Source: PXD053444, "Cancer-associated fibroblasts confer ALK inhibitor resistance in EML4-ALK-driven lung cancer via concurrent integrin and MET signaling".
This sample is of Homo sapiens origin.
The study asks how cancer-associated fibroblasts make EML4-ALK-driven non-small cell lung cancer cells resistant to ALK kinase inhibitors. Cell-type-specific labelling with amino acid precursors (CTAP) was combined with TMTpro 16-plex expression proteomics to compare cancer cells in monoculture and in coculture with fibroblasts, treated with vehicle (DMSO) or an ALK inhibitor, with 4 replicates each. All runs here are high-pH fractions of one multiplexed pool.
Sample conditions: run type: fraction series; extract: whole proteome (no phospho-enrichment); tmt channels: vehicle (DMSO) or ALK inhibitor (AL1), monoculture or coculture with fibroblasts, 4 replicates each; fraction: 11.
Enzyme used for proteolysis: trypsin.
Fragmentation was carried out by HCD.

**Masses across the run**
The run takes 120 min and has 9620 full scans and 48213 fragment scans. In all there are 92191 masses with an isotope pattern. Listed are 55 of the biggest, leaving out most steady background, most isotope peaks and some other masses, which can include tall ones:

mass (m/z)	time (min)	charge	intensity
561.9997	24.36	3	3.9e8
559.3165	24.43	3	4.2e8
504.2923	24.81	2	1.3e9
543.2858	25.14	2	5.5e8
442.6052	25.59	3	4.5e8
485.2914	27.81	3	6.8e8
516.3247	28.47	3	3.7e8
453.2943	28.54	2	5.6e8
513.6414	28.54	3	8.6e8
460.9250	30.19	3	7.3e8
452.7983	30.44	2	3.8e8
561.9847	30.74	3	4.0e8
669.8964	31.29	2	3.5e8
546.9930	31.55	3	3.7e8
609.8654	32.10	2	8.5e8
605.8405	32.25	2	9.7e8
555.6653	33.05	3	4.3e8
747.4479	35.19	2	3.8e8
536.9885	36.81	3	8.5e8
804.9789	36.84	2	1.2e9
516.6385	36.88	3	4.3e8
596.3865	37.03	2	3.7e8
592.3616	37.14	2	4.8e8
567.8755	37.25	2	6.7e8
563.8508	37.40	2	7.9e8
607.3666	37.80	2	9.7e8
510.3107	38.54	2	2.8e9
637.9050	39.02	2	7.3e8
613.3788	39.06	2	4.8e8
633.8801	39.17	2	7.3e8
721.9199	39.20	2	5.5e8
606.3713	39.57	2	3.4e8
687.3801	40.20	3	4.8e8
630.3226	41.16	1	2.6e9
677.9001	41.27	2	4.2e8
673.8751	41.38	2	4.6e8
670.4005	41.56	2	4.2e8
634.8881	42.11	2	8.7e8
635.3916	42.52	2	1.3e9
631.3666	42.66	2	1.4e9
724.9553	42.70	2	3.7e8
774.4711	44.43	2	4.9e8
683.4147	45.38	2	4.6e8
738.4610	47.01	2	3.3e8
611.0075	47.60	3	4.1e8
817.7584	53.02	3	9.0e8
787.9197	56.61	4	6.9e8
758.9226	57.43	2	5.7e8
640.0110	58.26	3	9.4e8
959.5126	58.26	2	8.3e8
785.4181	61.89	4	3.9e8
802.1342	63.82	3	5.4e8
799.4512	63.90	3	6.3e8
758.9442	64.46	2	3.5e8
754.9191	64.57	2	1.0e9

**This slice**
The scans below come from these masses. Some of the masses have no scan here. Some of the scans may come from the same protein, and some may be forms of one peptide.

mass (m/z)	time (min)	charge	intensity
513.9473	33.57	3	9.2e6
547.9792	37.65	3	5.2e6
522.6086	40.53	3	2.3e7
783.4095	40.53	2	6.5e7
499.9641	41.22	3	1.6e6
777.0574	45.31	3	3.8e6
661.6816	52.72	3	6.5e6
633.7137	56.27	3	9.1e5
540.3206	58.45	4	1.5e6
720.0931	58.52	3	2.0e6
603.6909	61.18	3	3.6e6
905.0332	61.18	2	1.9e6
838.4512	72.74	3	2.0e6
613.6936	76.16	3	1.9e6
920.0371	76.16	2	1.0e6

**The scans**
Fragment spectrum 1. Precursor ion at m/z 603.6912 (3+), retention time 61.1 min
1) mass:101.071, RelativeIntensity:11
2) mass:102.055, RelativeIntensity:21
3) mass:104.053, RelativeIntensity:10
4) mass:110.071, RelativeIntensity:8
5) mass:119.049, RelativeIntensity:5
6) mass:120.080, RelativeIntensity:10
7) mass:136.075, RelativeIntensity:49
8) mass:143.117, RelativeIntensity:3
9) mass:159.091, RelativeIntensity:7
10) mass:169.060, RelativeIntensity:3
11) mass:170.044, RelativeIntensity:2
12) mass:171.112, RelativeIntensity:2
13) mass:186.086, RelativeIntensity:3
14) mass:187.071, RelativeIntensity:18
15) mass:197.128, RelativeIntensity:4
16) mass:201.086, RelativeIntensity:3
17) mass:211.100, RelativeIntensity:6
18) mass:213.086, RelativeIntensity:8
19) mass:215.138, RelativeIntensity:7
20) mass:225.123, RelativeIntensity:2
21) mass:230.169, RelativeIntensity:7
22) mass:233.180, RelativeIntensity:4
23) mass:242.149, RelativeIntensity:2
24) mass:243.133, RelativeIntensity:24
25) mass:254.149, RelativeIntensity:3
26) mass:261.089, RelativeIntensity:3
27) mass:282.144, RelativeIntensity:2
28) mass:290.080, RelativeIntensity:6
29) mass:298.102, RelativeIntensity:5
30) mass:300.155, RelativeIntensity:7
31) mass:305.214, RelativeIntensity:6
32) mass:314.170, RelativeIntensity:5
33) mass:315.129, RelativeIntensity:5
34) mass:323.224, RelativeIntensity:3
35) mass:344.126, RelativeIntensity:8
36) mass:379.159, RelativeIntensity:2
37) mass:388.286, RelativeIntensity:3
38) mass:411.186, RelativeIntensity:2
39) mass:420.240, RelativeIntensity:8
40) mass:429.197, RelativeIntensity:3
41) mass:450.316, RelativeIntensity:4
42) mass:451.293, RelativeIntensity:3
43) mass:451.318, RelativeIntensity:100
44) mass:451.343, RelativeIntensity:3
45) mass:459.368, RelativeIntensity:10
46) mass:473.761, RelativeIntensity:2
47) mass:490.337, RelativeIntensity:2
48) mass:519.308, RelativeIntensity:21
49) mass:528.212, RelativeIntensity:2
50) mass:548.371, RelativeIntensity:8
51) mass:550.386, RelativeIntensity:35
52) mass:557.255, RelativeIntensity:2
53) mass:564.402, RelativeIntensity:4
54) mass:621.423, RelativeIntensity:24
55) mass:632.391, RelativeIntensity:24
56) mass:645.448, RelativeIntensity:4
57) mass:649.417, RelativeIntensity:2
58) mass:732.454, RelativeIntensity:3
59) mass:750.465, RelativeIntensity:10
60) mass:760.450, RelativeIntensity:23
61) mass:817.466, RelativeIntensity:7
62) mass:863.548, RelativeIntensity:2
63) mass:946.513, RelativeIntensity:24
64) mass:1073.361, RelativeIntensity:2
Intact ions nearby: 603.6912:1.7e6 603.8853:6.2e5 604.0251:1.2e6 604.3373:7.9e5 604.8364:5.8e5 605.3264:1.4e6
Peak labels:
451.318: y1 +K(tmtpro)
550.386: y2 +V
621.423: y3 +A
750.465: y4 +E
863.548: y5 +L
420.240: b1 +(tmtpro)-D
519.308: b2 +V
632.391: b3 +L
760.450: b4 +Q
817.466: b5 +G
946.513: b6 +E
732.454: y4-H2O
143.117: int. AV-CO
169.060: int. GE-H2O
171.112: int. AV
186.086: int. QG
187.071: int. GE
201.086: int. EA
215.138: int. EL-CO
225.123: int. EL-H2O
242.149: int. LQ
243.133: int. EL
282.144: int. GEL-H2O
300.155: int. GEL
314.170: int. LEA
315.129: int. QGE
429.197: int. GELE
101.071: imm. Q
102.055: imm. E
305.214: intact tag
Sequence: (tmtpro)-DVLQGELEAVK(tmtpro), 99%
Protein: C-Jun-amino-terminal kinase-interacting protein 4 (SPAG9, O60271)

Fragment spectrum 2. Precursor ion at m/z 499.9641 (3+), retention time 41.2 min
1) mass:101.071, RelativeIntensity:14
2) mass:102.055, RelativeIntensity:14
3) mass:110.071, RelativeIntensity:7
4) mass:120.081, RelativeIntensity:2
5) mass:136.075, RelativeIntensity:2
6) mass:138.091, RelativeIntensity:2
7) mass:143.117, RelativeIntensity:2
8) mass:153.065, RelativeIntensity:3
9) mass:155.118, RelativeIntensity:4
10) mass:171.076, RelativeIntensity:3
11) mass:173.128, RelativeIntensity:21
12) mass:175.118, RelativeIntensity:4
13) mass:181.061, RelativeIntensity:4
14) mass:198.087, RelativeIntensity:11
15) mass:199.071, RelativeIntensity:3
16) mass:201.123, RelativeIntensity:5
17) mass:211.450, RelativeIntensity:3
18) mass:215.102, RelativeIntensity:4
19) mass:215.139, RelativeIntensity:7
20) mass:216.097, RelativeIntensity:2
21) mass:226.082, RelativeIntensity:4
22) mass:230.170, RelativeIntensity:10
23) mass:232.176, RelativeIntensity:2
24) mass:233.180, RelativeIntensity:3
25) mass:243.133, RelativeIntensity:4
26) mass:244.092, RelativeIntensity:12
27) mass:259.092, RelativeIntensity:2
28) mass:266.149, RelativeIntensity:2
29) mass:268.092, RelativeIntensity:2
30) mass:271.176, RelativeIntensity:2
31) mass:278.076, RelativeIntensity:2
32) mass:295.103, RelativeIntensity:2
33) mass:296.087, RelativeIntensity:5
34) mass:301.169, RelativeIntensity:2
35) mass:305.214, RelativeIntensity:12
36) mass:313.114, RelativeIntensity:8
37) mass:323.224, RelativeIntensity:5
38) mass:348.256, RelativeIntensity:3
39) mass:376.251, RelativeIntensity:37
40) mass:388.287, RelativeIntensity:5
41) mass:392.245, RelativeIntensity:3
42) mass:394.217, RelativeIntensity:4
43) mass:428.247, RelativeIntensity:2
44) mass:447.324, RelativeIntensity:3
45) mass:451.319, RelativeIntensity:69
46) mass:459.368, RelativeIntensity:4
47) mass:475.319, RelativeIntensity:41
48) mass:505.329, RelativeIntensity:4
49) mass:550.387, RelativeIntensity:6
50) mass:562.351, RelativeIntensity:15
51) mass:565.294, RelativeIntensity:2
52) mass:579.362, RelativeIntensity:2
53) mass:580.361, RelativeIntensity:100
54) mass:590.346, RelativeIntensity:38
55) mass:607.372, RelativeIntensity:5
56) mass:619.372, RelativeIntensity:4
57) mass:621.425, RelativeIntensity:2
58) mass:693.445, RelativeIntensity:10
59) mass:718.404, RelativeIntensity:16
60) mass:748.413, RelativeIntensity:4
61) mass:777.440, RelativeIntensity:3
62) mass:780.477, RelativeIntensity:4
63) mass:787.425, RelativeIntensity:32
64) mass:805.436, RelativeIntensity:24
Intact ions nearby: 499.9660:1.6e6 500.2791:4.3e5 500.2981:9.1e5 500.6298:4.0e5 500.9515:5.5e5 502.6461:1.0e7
Peak labels:
451.319: y1 +K(tmtpro)
580.361: y2 +E
693.445: y3 +I
780.477: y4 +S
376.251: b1 +(tmtpro)-A
475.319: b2 +V
590.346: b3 +D
718.404: b4 +Q
805.436: b5 +S
787.425: b5-H2O
348.256: a1
447.324: a2
562.351: a3
777.440: a5
173.128: int. SI-CO
198.087: int. QS-H2O
201.123: int. SI
215.102: int. VD
215.139: int. IE-CO
216.097: int. QS
243.133: int. IE
244.092: int. DQ
101.071: imm. Q
102.055: imm. E
305.214: intact tag
Sequence: (tmtpro)-AVDQSIEK(tmtpro), 99%
Protein: Lysosome membrane protein 2 (SCARB2, Q14108)

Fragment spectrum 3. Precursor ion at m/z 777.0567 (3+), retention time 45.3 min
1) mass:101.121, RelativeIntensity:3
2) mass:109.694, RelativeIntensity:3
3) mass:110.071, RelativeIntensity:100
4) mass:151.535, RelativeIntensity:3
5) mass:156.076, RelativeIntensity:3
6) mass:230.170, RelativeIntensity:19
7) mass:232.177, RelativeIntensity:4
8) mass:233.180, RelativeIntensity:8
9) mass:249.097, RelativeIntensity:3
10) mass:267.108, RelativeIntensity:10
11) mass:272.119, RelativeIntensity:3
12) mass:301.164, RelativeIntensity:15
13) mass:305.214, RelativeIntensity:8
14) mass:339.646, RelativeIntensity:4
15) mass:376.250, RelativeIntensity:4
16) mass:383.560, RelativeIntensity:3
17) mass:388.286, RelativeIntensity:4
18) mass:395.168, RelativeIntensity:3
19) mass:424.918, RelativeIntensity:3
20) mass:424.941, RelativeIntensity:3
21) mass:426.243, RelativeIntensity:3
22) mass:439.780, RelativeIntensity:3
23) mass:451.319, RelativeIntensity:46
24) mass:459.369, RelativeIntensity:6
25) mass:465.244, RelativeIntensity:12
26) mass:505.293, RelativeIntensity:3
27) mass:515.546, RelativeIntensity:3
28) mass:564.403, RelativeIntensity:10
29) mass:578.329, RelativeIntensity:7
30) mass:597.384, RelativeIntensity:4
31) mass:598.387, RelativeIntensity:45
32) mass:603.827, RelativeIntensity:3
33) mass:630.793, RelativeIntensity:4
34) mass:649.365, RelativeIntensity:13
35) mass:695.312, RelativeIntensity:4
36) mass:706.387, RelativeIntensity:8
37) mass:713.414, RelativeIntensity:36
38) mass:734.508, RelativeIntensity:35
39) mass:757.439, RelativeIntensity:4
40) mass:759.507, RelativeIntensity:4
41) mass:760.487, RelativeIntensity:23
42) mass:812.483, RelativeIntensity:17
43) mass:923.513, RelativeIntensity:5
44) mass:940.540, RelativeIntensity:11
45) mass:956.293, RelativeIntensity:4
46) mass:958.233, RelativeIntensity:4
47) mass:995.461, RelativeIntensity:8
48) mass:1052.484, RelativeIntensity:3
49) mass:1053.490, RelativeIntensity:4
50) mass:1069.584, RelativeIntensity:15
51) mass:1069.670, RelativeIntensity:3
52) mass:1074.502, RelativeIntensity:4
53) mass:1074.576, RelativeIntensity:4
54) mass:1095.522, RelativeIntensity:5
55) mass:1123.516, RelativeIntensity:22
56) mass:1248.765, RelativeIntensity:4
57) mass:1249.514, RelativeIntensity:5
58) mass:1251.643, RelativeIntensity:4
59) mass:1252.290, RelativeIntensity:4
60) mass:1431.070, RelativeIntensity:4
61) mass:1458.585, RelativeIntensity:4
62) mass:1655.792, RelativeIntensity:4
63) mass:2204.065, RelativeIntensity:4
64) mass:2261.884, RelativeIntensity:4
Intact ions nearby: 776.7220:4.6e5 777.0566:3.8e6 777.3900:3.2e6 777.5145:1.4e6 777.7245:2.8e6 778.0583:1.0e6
Peak labels:
451.319: y1 +K(tmtpro)
598.387: y2 +F
713.414: y3 +D
812.483: y4 +V
940.540: y5 +Q
1069.584: y6 +E
603.827: y7²⁺ +H
465.244: b1 +(tmtpro)-C(cam)
578.329: b2 +L
649.365: b3 +A
706.387: b4 +G
995.461: b6 +C(cam)E
1052.484: b7 +G
1123.516: b8 +A
630.793: b9²⁺ +H
695.312: b10²⁺ +E
923.513: y5-NH3
1095.522: a8
249.097: int. HE-H2O
267.108: int. HE
395.168: int. HEQ
110.071: imm. H
305.214: intact tag
1053.490: b7 13C
Sequence: (tmtpro)-C(cam)LAGC(cam)EGAHEQVDFK(tmtpro), 99%
Protein: Endoplasmic reticulum protein SC65 (P3H4, Q92791)

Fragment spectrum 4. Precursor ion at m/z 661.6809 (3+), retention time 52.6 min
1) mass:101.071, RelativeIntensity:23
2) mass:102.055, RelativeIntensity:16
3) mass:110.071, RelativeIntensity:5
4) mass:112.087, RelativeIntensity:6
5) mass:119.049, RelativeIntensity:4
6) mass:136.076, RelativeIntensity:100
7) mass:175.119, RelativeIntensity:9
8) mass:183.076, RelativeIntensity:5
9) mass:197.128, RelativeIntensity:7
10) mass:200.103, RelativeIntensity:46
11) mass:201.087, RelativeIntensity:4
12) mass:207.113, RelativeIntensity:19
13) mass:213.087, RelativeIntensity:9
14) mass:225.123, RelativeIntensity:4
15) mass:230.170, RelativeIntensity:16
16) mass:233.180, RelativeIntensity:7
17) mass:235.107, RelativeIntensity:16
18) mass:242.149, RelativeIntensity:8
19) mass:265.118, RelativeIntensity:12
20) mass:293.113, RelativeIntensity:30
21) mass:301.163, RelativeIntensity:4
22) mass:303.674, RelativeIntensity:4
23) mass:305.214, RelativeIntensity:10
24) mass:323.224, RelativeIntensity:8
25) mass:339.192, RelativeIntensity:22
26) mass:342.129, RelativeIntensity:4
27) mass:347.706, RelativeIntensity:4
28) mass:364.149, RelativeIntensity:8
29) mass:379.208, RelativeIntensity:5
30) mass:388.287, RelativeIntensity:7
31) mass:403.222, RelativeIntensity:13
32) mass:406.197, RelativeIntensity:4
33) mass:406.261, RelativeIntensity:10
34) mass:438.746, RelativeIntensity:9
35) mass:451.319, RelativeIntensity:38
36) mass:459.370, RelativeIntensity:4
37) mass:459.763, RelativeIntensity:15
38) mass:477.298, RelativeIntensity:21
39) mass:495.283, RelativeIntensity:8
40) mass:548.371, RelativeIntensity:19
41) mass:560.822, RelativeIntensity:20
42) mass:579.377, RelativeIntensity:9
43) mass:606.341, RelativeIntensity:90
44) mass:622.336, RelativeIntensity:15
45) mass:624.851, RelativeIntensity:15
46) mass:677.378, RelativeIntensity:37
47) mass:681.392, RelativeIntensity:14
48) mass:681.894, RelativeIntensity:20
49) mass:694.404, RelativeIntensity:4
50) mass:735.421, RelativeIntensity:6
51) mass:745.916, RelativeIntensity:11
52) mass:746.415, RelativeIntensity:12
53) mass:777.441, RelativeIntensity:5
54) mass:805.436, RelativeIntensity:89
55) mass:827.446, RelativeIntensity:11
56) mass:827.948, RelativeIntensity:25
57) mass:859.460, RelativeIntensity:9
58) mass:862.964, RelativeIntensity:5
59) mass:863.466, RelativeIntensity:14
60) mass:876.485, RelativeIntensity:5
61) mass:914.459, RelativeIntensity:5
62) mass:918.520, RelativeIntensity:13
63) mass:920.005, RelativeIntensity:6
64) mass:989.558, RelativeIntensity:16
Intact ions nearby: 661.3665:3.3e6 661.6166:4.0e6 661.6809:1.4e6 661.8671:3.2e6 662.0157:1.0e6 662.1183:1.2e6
Peak labels:
175.119: y1 +R
379.208: y3 +FG
876.485: y7
438.746: y7²⁺
622.336: b3 +(tmtpro)-STE
735.421: b4 +L
859.460: y7-NH3
102.055: imm. E
112.087: imm. R-NH3
305.214: intact tag
Sequence: (tmtpro)-STELNEEPLMRFGR, 90%
Protein: Collagen alpha-3(VI) chain (COL6A3, P12111)
Likely interfering peptide: (tmtpro)-TAEAQLAYELQGAREQQK(tmtpro) (4+, m/z 661.37): y1 451.319, b2 477.298, y2 579.377, b3 606.341, b4 677.378, b5 805.436, b6 918.520, b7 989.558

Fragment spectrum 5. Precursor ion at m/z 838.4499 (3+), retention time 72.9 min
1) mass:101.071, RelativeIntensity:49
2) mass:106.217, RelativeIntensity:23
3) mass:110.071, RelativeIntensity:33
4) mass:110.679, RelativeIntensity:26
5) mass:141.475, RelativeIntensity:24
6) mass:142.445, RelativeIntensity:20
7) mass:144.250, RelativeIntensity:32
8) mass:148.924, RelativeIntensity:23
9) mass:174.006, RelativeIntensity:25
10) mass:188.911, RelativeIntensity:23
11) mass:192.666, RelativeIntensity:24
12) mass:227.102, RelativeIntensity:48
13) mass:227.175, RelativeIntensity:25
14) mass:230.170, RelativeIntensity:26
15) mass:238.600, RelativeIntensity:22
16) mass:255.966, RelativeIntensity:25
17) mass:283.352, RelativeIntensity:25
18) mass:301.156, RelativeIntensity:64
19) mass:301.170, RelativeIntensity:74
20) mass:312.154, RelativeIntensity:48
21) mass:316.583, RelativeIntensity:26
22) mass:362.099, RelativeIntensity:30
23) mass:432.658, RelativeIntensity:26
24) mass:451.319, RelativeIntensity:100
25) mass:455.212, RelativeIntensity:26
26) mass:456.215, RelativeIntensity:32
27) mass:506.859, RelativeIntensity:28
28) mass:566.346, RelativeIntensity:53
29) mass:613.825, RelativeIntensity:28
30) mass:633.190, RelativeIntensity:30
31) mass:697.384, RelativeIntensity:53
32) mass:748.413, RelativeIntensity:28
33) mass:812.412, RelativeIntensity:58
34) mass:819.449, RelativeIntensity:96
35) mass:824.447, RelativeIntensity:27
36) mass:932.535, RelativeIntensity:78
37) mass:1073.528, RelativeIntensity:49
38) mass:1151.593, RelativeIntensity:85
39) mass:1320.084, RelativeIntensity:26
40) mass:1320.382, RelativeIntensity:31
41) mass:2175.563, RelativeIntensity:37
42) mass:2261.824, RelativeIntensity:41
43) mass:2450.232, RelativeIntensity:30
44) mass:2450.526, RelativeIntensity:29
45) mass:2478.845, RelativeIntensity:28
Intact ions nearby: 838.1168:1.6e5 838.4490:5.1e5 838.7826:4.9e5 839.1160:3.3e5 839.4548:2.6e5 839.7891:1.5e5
Peak labels:
451.319: y1 +K(tmtpro)
566.346: y2 +D
697.384: y3 +M
812.412: y4 +D
1151.593: y7 +PEL
748.413: b4
819.449: b5 +A
932.535: b6 +I
362.099: int. DMD
455.212: int. PELD
101.071: imm. Q
Sequence: (tmtpro)-SEVQAIIESTPELDMDK(tmtpro), 99%
Protein: C-Jun-amino-terminal kinase-interacting protein 4 (SPAG9, O60271)

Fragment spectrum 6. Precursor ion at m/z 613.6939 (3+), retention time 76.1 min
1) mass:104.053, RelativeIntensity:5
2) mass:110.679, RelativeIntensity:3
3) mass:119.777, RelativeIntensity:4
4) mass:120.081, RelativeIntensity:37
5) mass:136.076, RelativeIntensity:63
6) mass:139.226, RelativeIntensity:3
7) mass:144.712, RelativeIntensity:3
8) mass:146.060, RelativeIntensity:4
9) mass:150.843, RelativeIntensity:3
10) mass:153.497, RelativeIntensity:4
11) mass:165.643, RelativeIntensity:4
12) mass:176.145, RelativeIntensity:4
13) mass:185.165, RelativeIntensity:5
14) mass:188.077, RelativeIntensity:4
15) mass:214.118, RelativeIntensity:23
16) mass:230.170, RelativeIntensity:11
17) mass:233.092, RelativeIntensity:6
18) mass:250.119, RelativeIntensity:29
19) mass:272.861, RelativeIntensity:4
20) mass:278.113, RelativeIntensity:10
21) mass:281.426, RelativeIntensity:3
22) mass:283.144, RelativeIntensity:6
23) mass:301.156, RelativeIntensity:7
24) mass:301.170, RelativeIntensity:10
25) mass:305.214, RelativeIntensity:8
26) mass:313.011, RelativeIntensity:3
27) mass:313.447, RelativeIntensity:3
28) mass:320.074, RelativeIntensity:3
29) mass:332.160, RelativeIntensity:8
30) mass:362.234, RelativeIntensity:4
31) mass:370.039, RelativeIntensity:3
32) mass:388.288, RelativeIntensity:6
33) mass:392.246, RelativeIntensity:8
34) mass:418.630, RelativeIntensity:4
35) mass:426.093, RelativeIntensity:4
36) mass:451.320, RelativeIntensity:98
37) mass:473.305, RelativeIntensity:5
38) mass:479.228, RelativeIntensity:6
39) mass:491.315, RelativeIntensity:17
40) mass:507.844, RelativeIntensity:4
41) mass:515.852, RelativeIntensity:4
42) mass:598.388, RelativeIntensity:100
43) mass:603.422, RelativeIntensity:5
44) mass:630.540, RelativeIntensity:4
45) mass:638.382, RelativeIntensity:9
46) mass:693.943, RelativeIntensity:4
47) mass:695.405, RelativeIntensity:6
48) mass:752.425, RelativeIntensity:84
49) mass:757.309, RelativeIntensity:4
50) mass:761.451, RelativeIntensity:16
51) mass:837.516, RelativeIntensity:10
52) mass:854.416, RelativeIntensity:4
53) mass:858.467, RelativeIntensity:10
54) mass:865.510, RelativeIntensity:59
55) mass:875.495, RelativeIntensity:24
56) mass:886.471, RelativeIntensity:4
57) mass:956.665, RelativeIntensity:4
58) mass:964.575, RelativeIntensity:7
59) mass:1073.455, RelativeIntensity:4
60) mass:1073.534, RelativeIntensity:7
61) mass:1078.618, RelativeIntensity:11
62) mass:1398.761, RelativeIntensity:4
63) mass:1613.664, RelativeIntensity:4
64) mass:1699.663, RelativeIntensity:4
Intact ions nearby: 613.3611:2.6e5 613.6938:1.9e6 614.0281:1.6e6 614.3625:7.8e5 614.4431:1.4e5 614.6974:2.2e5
Peak labels:
451.320: y1 +K(tmtpro)
598.388: y2 +F
761.451: y3 +Y
875.495: y4 +N
392.246: b1 +(tmtpro)-S
491.315: b2 +V
638.382: b3 +F
695.405: b4 +G
752.425: b5 +G
865.510: b6 +L
964.575: b7 +V
1078.618: b8 +N
858.467: y4-NH3
473.305: b2-H2O
837.516: a6
214.118: int. VN
250.119: int. NY-CO
278.113: int. NY
120.081: imm. F
136.076: imm. Y
305.214: intact tag
Sequence: (tmtpro)-SVFGGLVNYFK(tmtpro), 99%
Protein: Synaptosomal-associated protein 29 (SNAP29, O95721)

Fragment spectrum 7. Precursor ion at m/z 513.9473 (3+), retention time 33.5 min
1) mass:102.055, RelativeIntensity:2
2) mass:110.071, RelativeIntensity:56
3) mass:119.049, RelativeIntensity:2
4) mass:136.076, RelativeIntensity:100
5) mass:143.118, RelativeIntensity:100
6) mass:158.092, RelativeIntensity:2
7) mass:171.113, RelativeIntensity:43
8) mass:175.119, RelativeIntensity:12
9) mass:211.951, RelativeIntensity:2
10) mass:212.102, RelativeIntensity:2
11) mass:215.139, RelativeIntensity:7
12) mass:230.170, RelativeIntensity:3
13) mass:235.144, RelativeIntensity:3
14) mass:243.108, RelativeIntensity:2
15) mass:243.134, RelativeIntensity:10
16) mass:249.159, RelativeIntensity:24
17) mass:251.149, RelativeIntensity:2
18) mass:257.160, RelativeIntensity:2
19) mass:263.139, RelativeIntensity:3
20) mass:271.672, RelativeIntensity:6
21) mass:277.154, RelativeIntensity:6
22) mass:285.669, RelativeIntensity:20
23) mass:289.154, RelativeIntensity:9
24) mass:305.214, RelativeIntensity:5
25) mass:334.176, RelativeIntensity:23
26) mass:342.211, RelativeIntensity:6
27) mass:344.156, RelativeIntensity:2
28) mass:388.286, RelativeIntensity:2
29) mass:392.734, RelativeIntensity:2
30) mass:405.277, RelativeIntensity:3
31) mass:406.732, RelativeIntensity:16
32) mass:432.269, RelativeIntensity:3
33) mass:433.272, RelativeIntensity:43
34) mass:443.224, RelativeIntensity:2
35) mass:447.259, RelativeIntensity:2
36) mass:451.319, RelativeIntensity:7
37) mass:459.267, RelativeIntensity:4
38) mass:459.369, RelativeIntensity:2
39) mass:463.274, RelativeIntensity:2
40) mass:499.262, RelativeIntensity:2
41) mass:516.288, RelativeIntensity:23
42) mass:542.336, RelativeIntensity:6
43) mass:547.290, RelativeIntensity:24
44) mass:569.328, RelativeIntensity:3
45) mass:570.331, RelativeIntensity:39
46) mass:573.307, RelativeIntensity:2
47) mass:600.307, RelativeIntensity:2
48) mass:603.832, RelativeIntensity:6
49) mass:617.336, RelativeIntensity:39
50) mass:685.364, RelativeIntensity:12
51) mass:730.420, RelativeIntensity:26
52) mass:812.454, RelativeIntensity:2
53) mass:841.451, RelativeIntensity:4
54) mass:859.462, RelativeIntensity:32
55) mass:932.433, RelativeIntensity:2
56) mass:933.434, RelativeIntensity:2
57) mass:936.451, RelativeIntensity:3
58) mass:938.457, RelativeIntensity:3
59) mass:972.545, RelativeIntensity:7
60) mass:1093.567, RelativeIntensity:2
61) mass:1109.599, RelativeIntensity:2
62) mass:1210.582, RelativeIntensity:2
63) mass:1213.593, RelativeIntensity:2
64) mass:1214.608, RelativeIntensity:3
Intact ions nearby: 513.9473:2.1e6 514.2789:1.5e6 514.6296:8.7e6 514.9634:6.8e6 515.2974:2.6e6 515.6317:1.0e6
Peak labels:
451.319: y1 +K(tmtpro)
1093.567: y6
547.290: y6²⁺
603.832: y7²⁺ +L
685.364: y8²⁺ +Y
171.113: b2 +AV
334.176: b3 +Y
447.259: b4 +L
143.118: a2
212.102: int. PN
235.144: int. VY-CO
249.159: int. YL-CO
263.139: int. VY
277.154: int. YL
136.076: imm. Y
305.214: intact tag
Sequence: AVYLPNC(cam)DRK(tmtpro), 45%
Protein: Insulin-like growth factor-binding protein 5 (IGFBP5, P24593), if the peptide is right

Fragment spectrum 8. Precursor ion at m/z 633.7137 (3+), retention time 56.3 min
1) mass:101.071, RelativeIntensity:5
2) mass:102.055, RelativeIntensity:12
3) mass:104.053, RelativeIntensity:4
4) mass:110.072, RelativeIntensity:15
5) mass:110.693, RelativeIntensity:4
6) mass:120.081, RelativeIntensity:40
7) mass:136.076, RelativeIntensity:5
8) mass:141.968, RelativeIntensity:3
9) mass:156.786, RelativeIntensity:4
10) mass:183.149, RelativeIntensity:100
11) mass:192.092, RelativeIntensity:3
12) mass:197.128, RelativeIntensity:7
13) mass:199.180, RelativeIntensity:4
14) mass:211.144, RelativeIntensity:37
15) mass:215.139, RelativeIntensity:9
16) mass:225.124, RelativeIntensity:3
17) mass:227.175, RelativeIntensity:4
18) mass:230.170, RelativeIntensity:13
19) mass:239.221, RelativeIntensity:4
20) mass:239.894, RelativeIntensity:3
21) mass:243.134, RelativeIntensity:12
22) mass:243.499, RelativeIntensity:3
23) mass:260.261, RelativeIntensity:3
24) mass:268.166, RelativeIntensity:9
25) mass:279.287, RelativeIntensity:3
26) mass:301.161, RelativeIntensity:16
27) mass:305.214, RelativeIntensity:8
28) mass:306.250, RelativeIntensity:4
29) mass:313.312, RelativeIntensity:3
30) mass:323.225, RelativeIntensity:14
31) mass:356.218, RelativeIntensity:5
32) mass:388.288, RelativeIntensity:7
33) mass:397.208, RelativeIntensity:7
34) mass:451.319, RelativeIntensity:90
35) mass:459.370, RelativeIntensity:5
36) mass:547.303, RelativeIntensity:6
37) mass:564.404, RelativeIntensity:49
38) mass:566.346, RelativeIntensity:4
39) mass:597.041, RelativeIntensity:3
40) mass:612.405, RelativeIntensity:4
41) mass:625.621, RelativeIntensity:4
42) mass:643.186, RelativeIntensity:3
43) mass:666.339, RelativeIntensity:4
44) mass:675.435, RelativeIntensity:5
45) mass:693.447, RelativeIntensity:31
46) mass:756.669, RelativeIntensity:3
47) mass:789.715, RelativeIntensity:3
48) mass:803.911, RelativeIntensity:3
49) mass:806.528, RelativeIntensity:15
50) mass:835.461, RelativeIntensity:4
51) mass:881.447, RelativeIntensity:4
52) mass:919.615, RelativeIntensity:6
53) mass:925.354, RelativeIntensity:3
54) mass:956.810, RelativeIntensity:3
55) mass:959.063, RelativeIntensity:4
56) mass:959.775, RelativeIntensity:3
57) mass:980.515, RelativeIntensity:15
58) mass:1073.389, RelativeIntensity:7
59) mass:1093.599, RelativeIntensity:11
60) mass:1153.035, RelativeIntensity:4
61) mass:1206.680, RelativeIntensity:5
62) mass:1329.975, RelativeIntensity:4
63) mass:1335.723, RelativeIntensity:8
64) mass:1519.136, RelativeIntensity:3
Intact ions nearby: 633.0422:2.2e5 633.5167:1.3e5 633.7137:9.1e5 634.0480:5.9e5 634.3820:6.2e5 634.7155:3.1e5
Peak labels:
451.319: y1 +K(tmtpro)
564.404: y2 +I
693.447: y3 +E
806.528: y4 +L
919.615: y5 +L
980.515: b6
1093.599: b7 +L
1206.680: b8 +L
1335.723: b9 +E
675.435: y3-H2O
356.218: int. LLE
101.071: imm. Q
102.055: imm. E
104.053: imm. M
305.214: intact tag
Sequence: (tmtpro)-QSMLESLLEIK(tmtpro), 25%
Protein: Phosphatidylinositol-3,5-bisphosphate 3-phosphatase MTMR8 (MTMR8, Q96EF0), if the peptide is right

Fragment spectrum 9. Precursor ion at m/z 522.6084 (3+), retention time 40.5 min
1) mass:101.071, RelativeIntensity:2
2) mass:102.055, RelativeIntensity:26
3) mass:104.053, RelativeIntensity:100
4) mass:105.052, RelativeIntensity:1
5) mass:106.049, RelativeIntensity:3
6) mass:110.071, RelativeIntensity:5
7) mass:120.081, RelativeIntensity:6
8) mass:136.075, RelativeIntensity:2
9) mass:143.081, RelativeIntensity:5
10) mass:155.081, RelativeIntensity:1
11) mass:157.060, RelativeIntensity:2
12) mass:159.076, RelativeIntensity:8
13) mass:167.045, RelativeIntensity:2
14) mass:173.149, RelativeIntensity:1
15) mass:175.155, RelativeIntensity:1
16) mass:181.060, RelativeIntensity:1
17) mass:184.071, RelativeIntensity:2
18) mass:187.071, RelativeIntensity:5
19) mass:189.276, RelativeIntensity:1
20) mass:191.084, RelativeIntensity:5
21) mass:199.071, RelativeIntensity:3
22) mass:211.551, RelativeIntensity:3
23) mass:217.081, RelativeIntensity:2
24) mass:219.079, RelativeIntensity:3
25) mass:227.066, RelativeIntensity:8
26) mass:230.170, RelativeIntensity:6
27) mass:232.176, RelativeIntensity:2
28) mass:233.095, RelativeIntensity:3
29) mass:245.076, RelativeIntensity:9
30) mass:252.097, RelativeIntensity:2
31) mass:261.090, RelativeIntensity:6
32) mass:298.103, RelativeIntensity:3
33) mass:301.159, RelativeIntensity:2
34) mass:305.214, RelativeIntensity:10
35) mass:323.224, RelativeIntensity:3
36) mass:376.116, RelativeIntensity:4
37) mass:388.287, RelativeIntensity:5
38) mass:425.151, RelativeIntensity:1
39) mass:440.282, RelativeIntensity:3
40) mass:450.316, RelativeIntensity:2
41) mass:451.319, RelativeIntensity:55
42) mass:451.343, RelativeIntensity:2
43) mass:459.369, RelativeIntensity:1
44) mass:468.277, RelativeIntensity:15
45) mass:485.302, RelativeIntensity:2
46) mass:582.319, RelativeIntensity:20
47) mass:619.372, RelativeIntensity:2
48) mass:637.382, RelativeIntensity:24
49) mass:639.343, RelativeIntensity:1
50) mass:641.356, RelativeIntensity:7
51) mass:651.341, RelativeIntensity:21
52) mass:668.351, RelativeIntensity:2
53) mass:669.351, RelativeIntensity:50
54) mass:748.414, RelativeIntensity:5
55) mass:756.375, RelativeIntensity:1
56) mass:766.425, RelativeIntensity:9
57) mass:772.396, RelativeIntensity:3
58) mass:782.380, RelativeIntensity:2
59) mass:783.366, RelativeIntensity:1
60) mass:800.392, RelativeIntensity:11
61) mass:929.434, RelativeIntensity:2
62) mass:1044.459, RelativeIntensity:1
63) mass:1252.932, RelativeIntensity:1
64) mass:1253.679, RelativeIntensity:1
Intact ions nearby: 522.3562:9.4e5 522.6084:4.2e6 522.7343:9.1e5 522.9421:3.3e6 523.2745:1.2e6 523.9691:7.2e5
Peak labels:
451.319: y1 +K(tmtpro)
637.382: y3 +DA
766.425: y4 +E
468.277: b1 +(tmtpro)-Y
582.319: b2 +N
669.351: b3 +S
800.392: b4 +M
929.434: b5 +E
1044.459: b6 +D
619.372: y3-H2O
748.414: y4-H2O
651.341: b3-H2O
782.380: b4-H2O
783.366: b4-NH3
440.282: a1
641.356: a3
772.396: a4
159.076: int. DA-CO
187.071: int. DA
191.084: int. SM-CO
217.081: int. ED-CO
219.079: int. SM
227.066: int. ED-H2O
233.095: int. ME-CO
245.076: int. ED
261.090: int. ME
376.116: int. MED
102.055: imm. E
104.053: imm. M
136.075: imm. Y
305.214: intact tag
Sequence: (tmtpro)-YNSMEDAK(tmtpro), 99%
Protein: Thioredoxin domain-containing protein 5 (TXNDC5, Q8NBS9)

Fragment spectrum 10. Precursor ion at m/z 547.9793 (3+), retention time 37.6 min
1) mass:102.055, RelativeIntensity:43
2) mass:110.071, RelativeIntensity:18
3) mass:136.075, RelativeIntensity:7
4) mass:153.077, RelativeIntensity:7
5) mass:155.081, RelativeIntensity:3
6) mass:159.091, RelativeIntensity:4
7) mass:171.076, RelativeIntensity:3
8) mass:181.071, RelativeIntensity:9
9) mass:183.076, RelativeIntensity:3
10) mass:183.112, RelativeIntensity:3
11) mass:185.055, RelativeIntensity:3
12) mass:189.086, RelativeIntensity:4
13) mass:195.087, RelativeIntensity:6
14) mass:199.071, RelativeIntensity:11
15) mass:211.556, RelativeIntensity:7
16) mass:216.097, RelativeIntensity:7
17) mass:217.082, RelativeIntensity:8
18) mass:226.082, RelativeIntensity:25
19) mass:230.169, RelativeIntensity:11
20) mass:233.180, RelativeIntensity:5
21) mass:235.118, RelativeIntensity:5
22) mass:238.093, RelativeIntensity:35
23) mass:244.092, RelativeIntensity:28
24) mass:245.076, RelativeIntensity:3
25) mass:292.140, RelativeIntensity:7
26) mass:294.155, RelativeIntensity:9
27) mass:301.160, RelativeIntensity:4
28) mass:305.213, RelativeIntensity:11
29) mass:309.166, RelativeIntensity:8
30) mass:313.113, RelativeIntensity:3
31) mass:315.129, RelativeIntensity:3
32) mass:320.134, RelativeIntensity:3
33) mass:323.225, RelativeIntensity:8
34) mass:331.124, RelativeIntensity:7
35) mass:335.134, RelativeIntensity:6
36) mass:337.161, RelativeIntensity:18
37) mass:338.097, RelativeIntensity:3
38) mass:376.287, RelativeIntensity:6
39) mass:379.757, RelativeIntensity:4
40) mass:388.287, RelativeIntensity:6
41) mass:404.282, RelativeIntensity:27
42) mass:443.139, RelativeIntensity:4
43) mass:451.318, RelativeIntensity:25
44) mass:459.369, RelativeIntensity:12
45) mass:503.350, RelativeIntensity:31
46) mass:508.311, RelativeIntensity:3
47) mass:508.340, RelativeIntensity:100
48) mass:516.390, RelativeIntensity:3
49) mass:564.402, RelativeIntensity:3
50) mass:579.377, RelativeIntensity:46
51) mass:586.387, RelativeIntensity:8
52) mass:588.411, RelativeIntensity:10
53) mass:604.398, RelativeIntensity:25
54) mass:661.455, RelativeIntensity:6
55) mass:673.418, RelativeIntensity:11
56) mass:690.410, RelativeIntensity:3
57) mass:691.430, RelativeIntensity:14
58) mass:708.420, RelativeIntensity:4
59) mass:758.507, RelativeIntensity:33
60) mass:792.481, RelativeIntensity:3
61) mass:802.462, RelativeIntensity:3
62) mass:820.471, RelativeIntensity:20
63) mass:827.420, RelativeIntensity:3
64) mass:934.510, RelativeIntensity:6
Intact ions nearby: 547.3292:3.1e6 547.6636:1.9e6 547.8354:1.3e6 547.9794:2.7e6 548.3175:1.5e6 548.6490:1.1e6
Peak labels:
451.318: y1 +K(tmtpro)
508.340: y2 +G
579.377: y3 +A
708.420: y4 +E
404.282: b1 +(tmtpro)-V
503.350: b2 +V
604.398: b3 +T
691.430: b4 +S
820.471: b5 +E
934.510: b6 +N
690.410: y4-H2O
586.387: b3-H2O
673.418: b4-H2O
802.462: b5-H2O
376.287: a1
792.481: a5
171.076: int. TS-H2O
189.086: int. TS
199.071: int. SE-H2O
216.097: int. EN-CO
217.082: int. SE
226.082: int. EN-H2O
244.092: int. EN
313.113: int. SEN-H2O
315.129: int. NEA
331.124: int. SEN
102.055: imm. E
305.213: intact tag
Sequence: (tmtpro)-VVTSENEAGK(tmtpro), 99%
Protein: Nuclear autoantigenic sperm protein (NASP, P49321)

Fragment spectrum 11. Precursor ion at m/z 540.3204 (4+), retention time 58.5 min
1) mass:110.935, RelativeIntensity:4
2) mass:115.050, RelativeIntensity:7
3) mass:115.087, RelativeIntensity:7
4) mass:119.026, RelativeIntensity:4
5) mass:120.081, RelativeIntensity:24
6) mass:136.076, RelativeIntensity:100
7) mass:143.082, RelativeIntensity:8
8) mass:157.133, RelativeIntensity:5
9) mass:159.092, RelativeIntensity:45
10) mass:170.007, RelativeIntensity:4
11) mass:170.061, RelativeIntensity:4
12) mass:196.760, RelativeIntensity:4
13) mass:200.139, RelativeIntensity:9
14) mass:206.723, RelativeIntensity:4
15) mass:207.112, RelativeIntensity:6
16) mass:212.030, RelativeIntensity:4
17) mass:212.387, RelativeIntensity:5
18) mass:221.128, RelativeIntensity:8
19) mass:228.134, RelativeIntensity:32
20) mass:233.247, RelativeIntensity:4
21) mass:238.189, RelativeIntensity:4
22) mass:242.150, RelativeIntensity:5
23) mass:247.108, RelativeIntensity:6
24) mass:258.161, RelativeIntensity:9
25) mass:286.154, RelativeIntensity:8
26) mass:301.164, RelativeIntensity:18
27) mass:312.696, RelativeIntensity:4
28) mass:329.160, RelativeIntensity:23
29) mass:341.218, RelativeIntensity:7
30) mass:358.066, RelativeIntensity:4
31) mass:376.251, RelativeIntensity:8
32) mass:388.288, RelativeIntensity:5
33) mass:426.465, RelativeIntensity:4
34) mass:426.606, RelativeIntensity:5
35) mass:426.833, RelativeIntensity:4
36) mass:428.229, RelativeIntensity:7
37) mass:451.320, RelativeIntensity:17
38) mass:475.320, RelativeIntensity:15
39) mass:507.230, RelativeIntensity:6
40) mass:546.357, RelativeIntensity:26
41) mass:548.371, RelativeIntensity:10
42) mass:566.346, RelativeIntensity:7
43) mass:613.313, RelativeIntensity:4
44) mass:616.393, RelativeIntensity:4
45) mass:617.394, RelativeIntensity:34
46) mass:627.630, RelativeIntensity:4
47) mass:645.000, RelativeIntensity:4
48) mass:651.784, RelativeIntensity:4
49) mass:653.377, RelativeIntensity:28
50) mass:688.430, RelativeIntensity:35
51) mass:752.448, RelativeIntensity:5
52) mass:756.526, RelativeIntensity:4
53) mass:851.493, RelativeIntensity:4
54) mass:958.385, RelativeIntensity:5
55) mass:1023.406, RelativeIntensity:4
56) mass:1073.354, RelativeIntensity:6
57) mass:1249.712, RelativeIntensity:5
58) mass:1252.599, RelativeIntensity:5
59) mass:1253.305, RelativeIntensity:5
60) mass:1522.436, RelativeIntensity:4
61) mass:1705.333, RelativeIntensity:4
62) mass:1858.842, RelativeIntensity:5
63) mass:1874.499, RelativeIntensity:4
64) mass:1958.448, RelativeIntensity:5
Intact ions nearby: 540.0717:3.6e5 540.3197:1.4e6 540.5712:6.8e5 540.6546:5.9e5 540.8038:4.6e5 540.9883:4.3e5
Peak labels:
451.320: y1 +K(tmtpro)
548.371: y2 +P
376.251: b1 +(tmtpro)-A
475.320: b2 +V
546.357: b3 +A
617.394: b4 +A
688.430: b5 +A
851.493: b6 +Y
115.087: int. AA-CO
143.082: int. AA
242.150: int. LQ
120.081: imm. F
136.076: imm. Y
Sequence: (tmtpro)-AVAAAYTFLQRNPK(tmtpro), 99%
Protein: Endoplasmic reticulum protein SC65 (P3H4, Q92791)

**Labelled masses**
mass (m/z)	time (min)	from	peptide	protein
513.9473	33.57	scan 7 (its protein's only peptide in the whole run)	AVYLPNC(cam)DRK(tmtpro) (only a guess)	IGFBP5, if the peptide is right (rests on one peptide)
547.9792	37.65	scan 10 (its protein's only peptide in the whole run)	(tmtpro)-VVTSENEAGK(tmtpro)	NASP (rests on one peptide)
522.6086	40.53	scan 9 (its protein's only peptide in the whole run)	(tmtpro)-YNSMEDAK(tmtpro)	TXNDC5 (rests on one peptide)
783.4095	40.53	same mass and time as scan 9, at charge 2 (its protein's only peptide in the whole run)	(tmtpro)-YNSMEDAK(tmtpro)	TXNDC5 (rests on one peptide)
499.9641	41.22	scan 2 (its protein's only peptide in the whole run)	(tmtpro)-AVDQSIEK(tmtpro)	SCARB2 (rests on one peptide)
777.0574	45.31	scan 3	(tmtpro)-C(cam)LAGC(cam)EGAHEQVDFK(tmtpro)	P3H4
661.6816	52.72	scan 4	(tmtpro)-STELNEEPLMRFGR	COL6A3
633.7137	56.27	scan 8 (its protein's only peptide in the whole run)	(tmtpro)-QSMLESLLEIK(tmtpro) (only a guess)	MTMR8, if the peptide is right (rests on one peptide)
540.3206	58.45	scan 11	(tmtpro)-AVAAAYTFLQRNPK(tmtpro)	P3H4
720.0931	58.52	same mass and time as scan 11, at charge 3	(tmtpro)-AVAAAYTFLQRNPK(tmtpro)	P3H4
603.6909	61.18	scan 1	(tmtpro)-DVLQGELEAVK(tmtpro)	SPAG9
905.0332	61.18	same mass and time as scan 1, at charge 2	(tmtpro)-DVLQGELEAVK(tmtpro)	SPAG9
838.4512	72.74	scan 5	(tmtpro)-SEVQAIIESTPELDMDK(tmtpro)	SPAG9
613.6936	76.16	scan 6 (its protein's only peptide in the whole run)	(tmtpro)-SVFGGLVNYFK(tmtpro)	SNAP29 (rests on one peptide)
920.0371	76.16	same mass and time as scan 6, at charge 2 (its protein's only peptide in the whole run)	(tmtpro)-SVFGGLVNYFK(tmtpro)	SNAP29 (rests on one peptide)

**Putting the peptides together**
- Scans 1 and 5: 2 peptides of C-Jun-amino-terminal kinase-interacting protein 4 (SPAG9, O60271). These scans cover residues 339-355 and 446-456 of its 1321 residues.
- Scans 3 and 11: 2 peptides of Endoplasmic reticulum protein SC65 (P3H4, Q92791). These scans cover residues 161-174 and 241-255 of its 437 residues.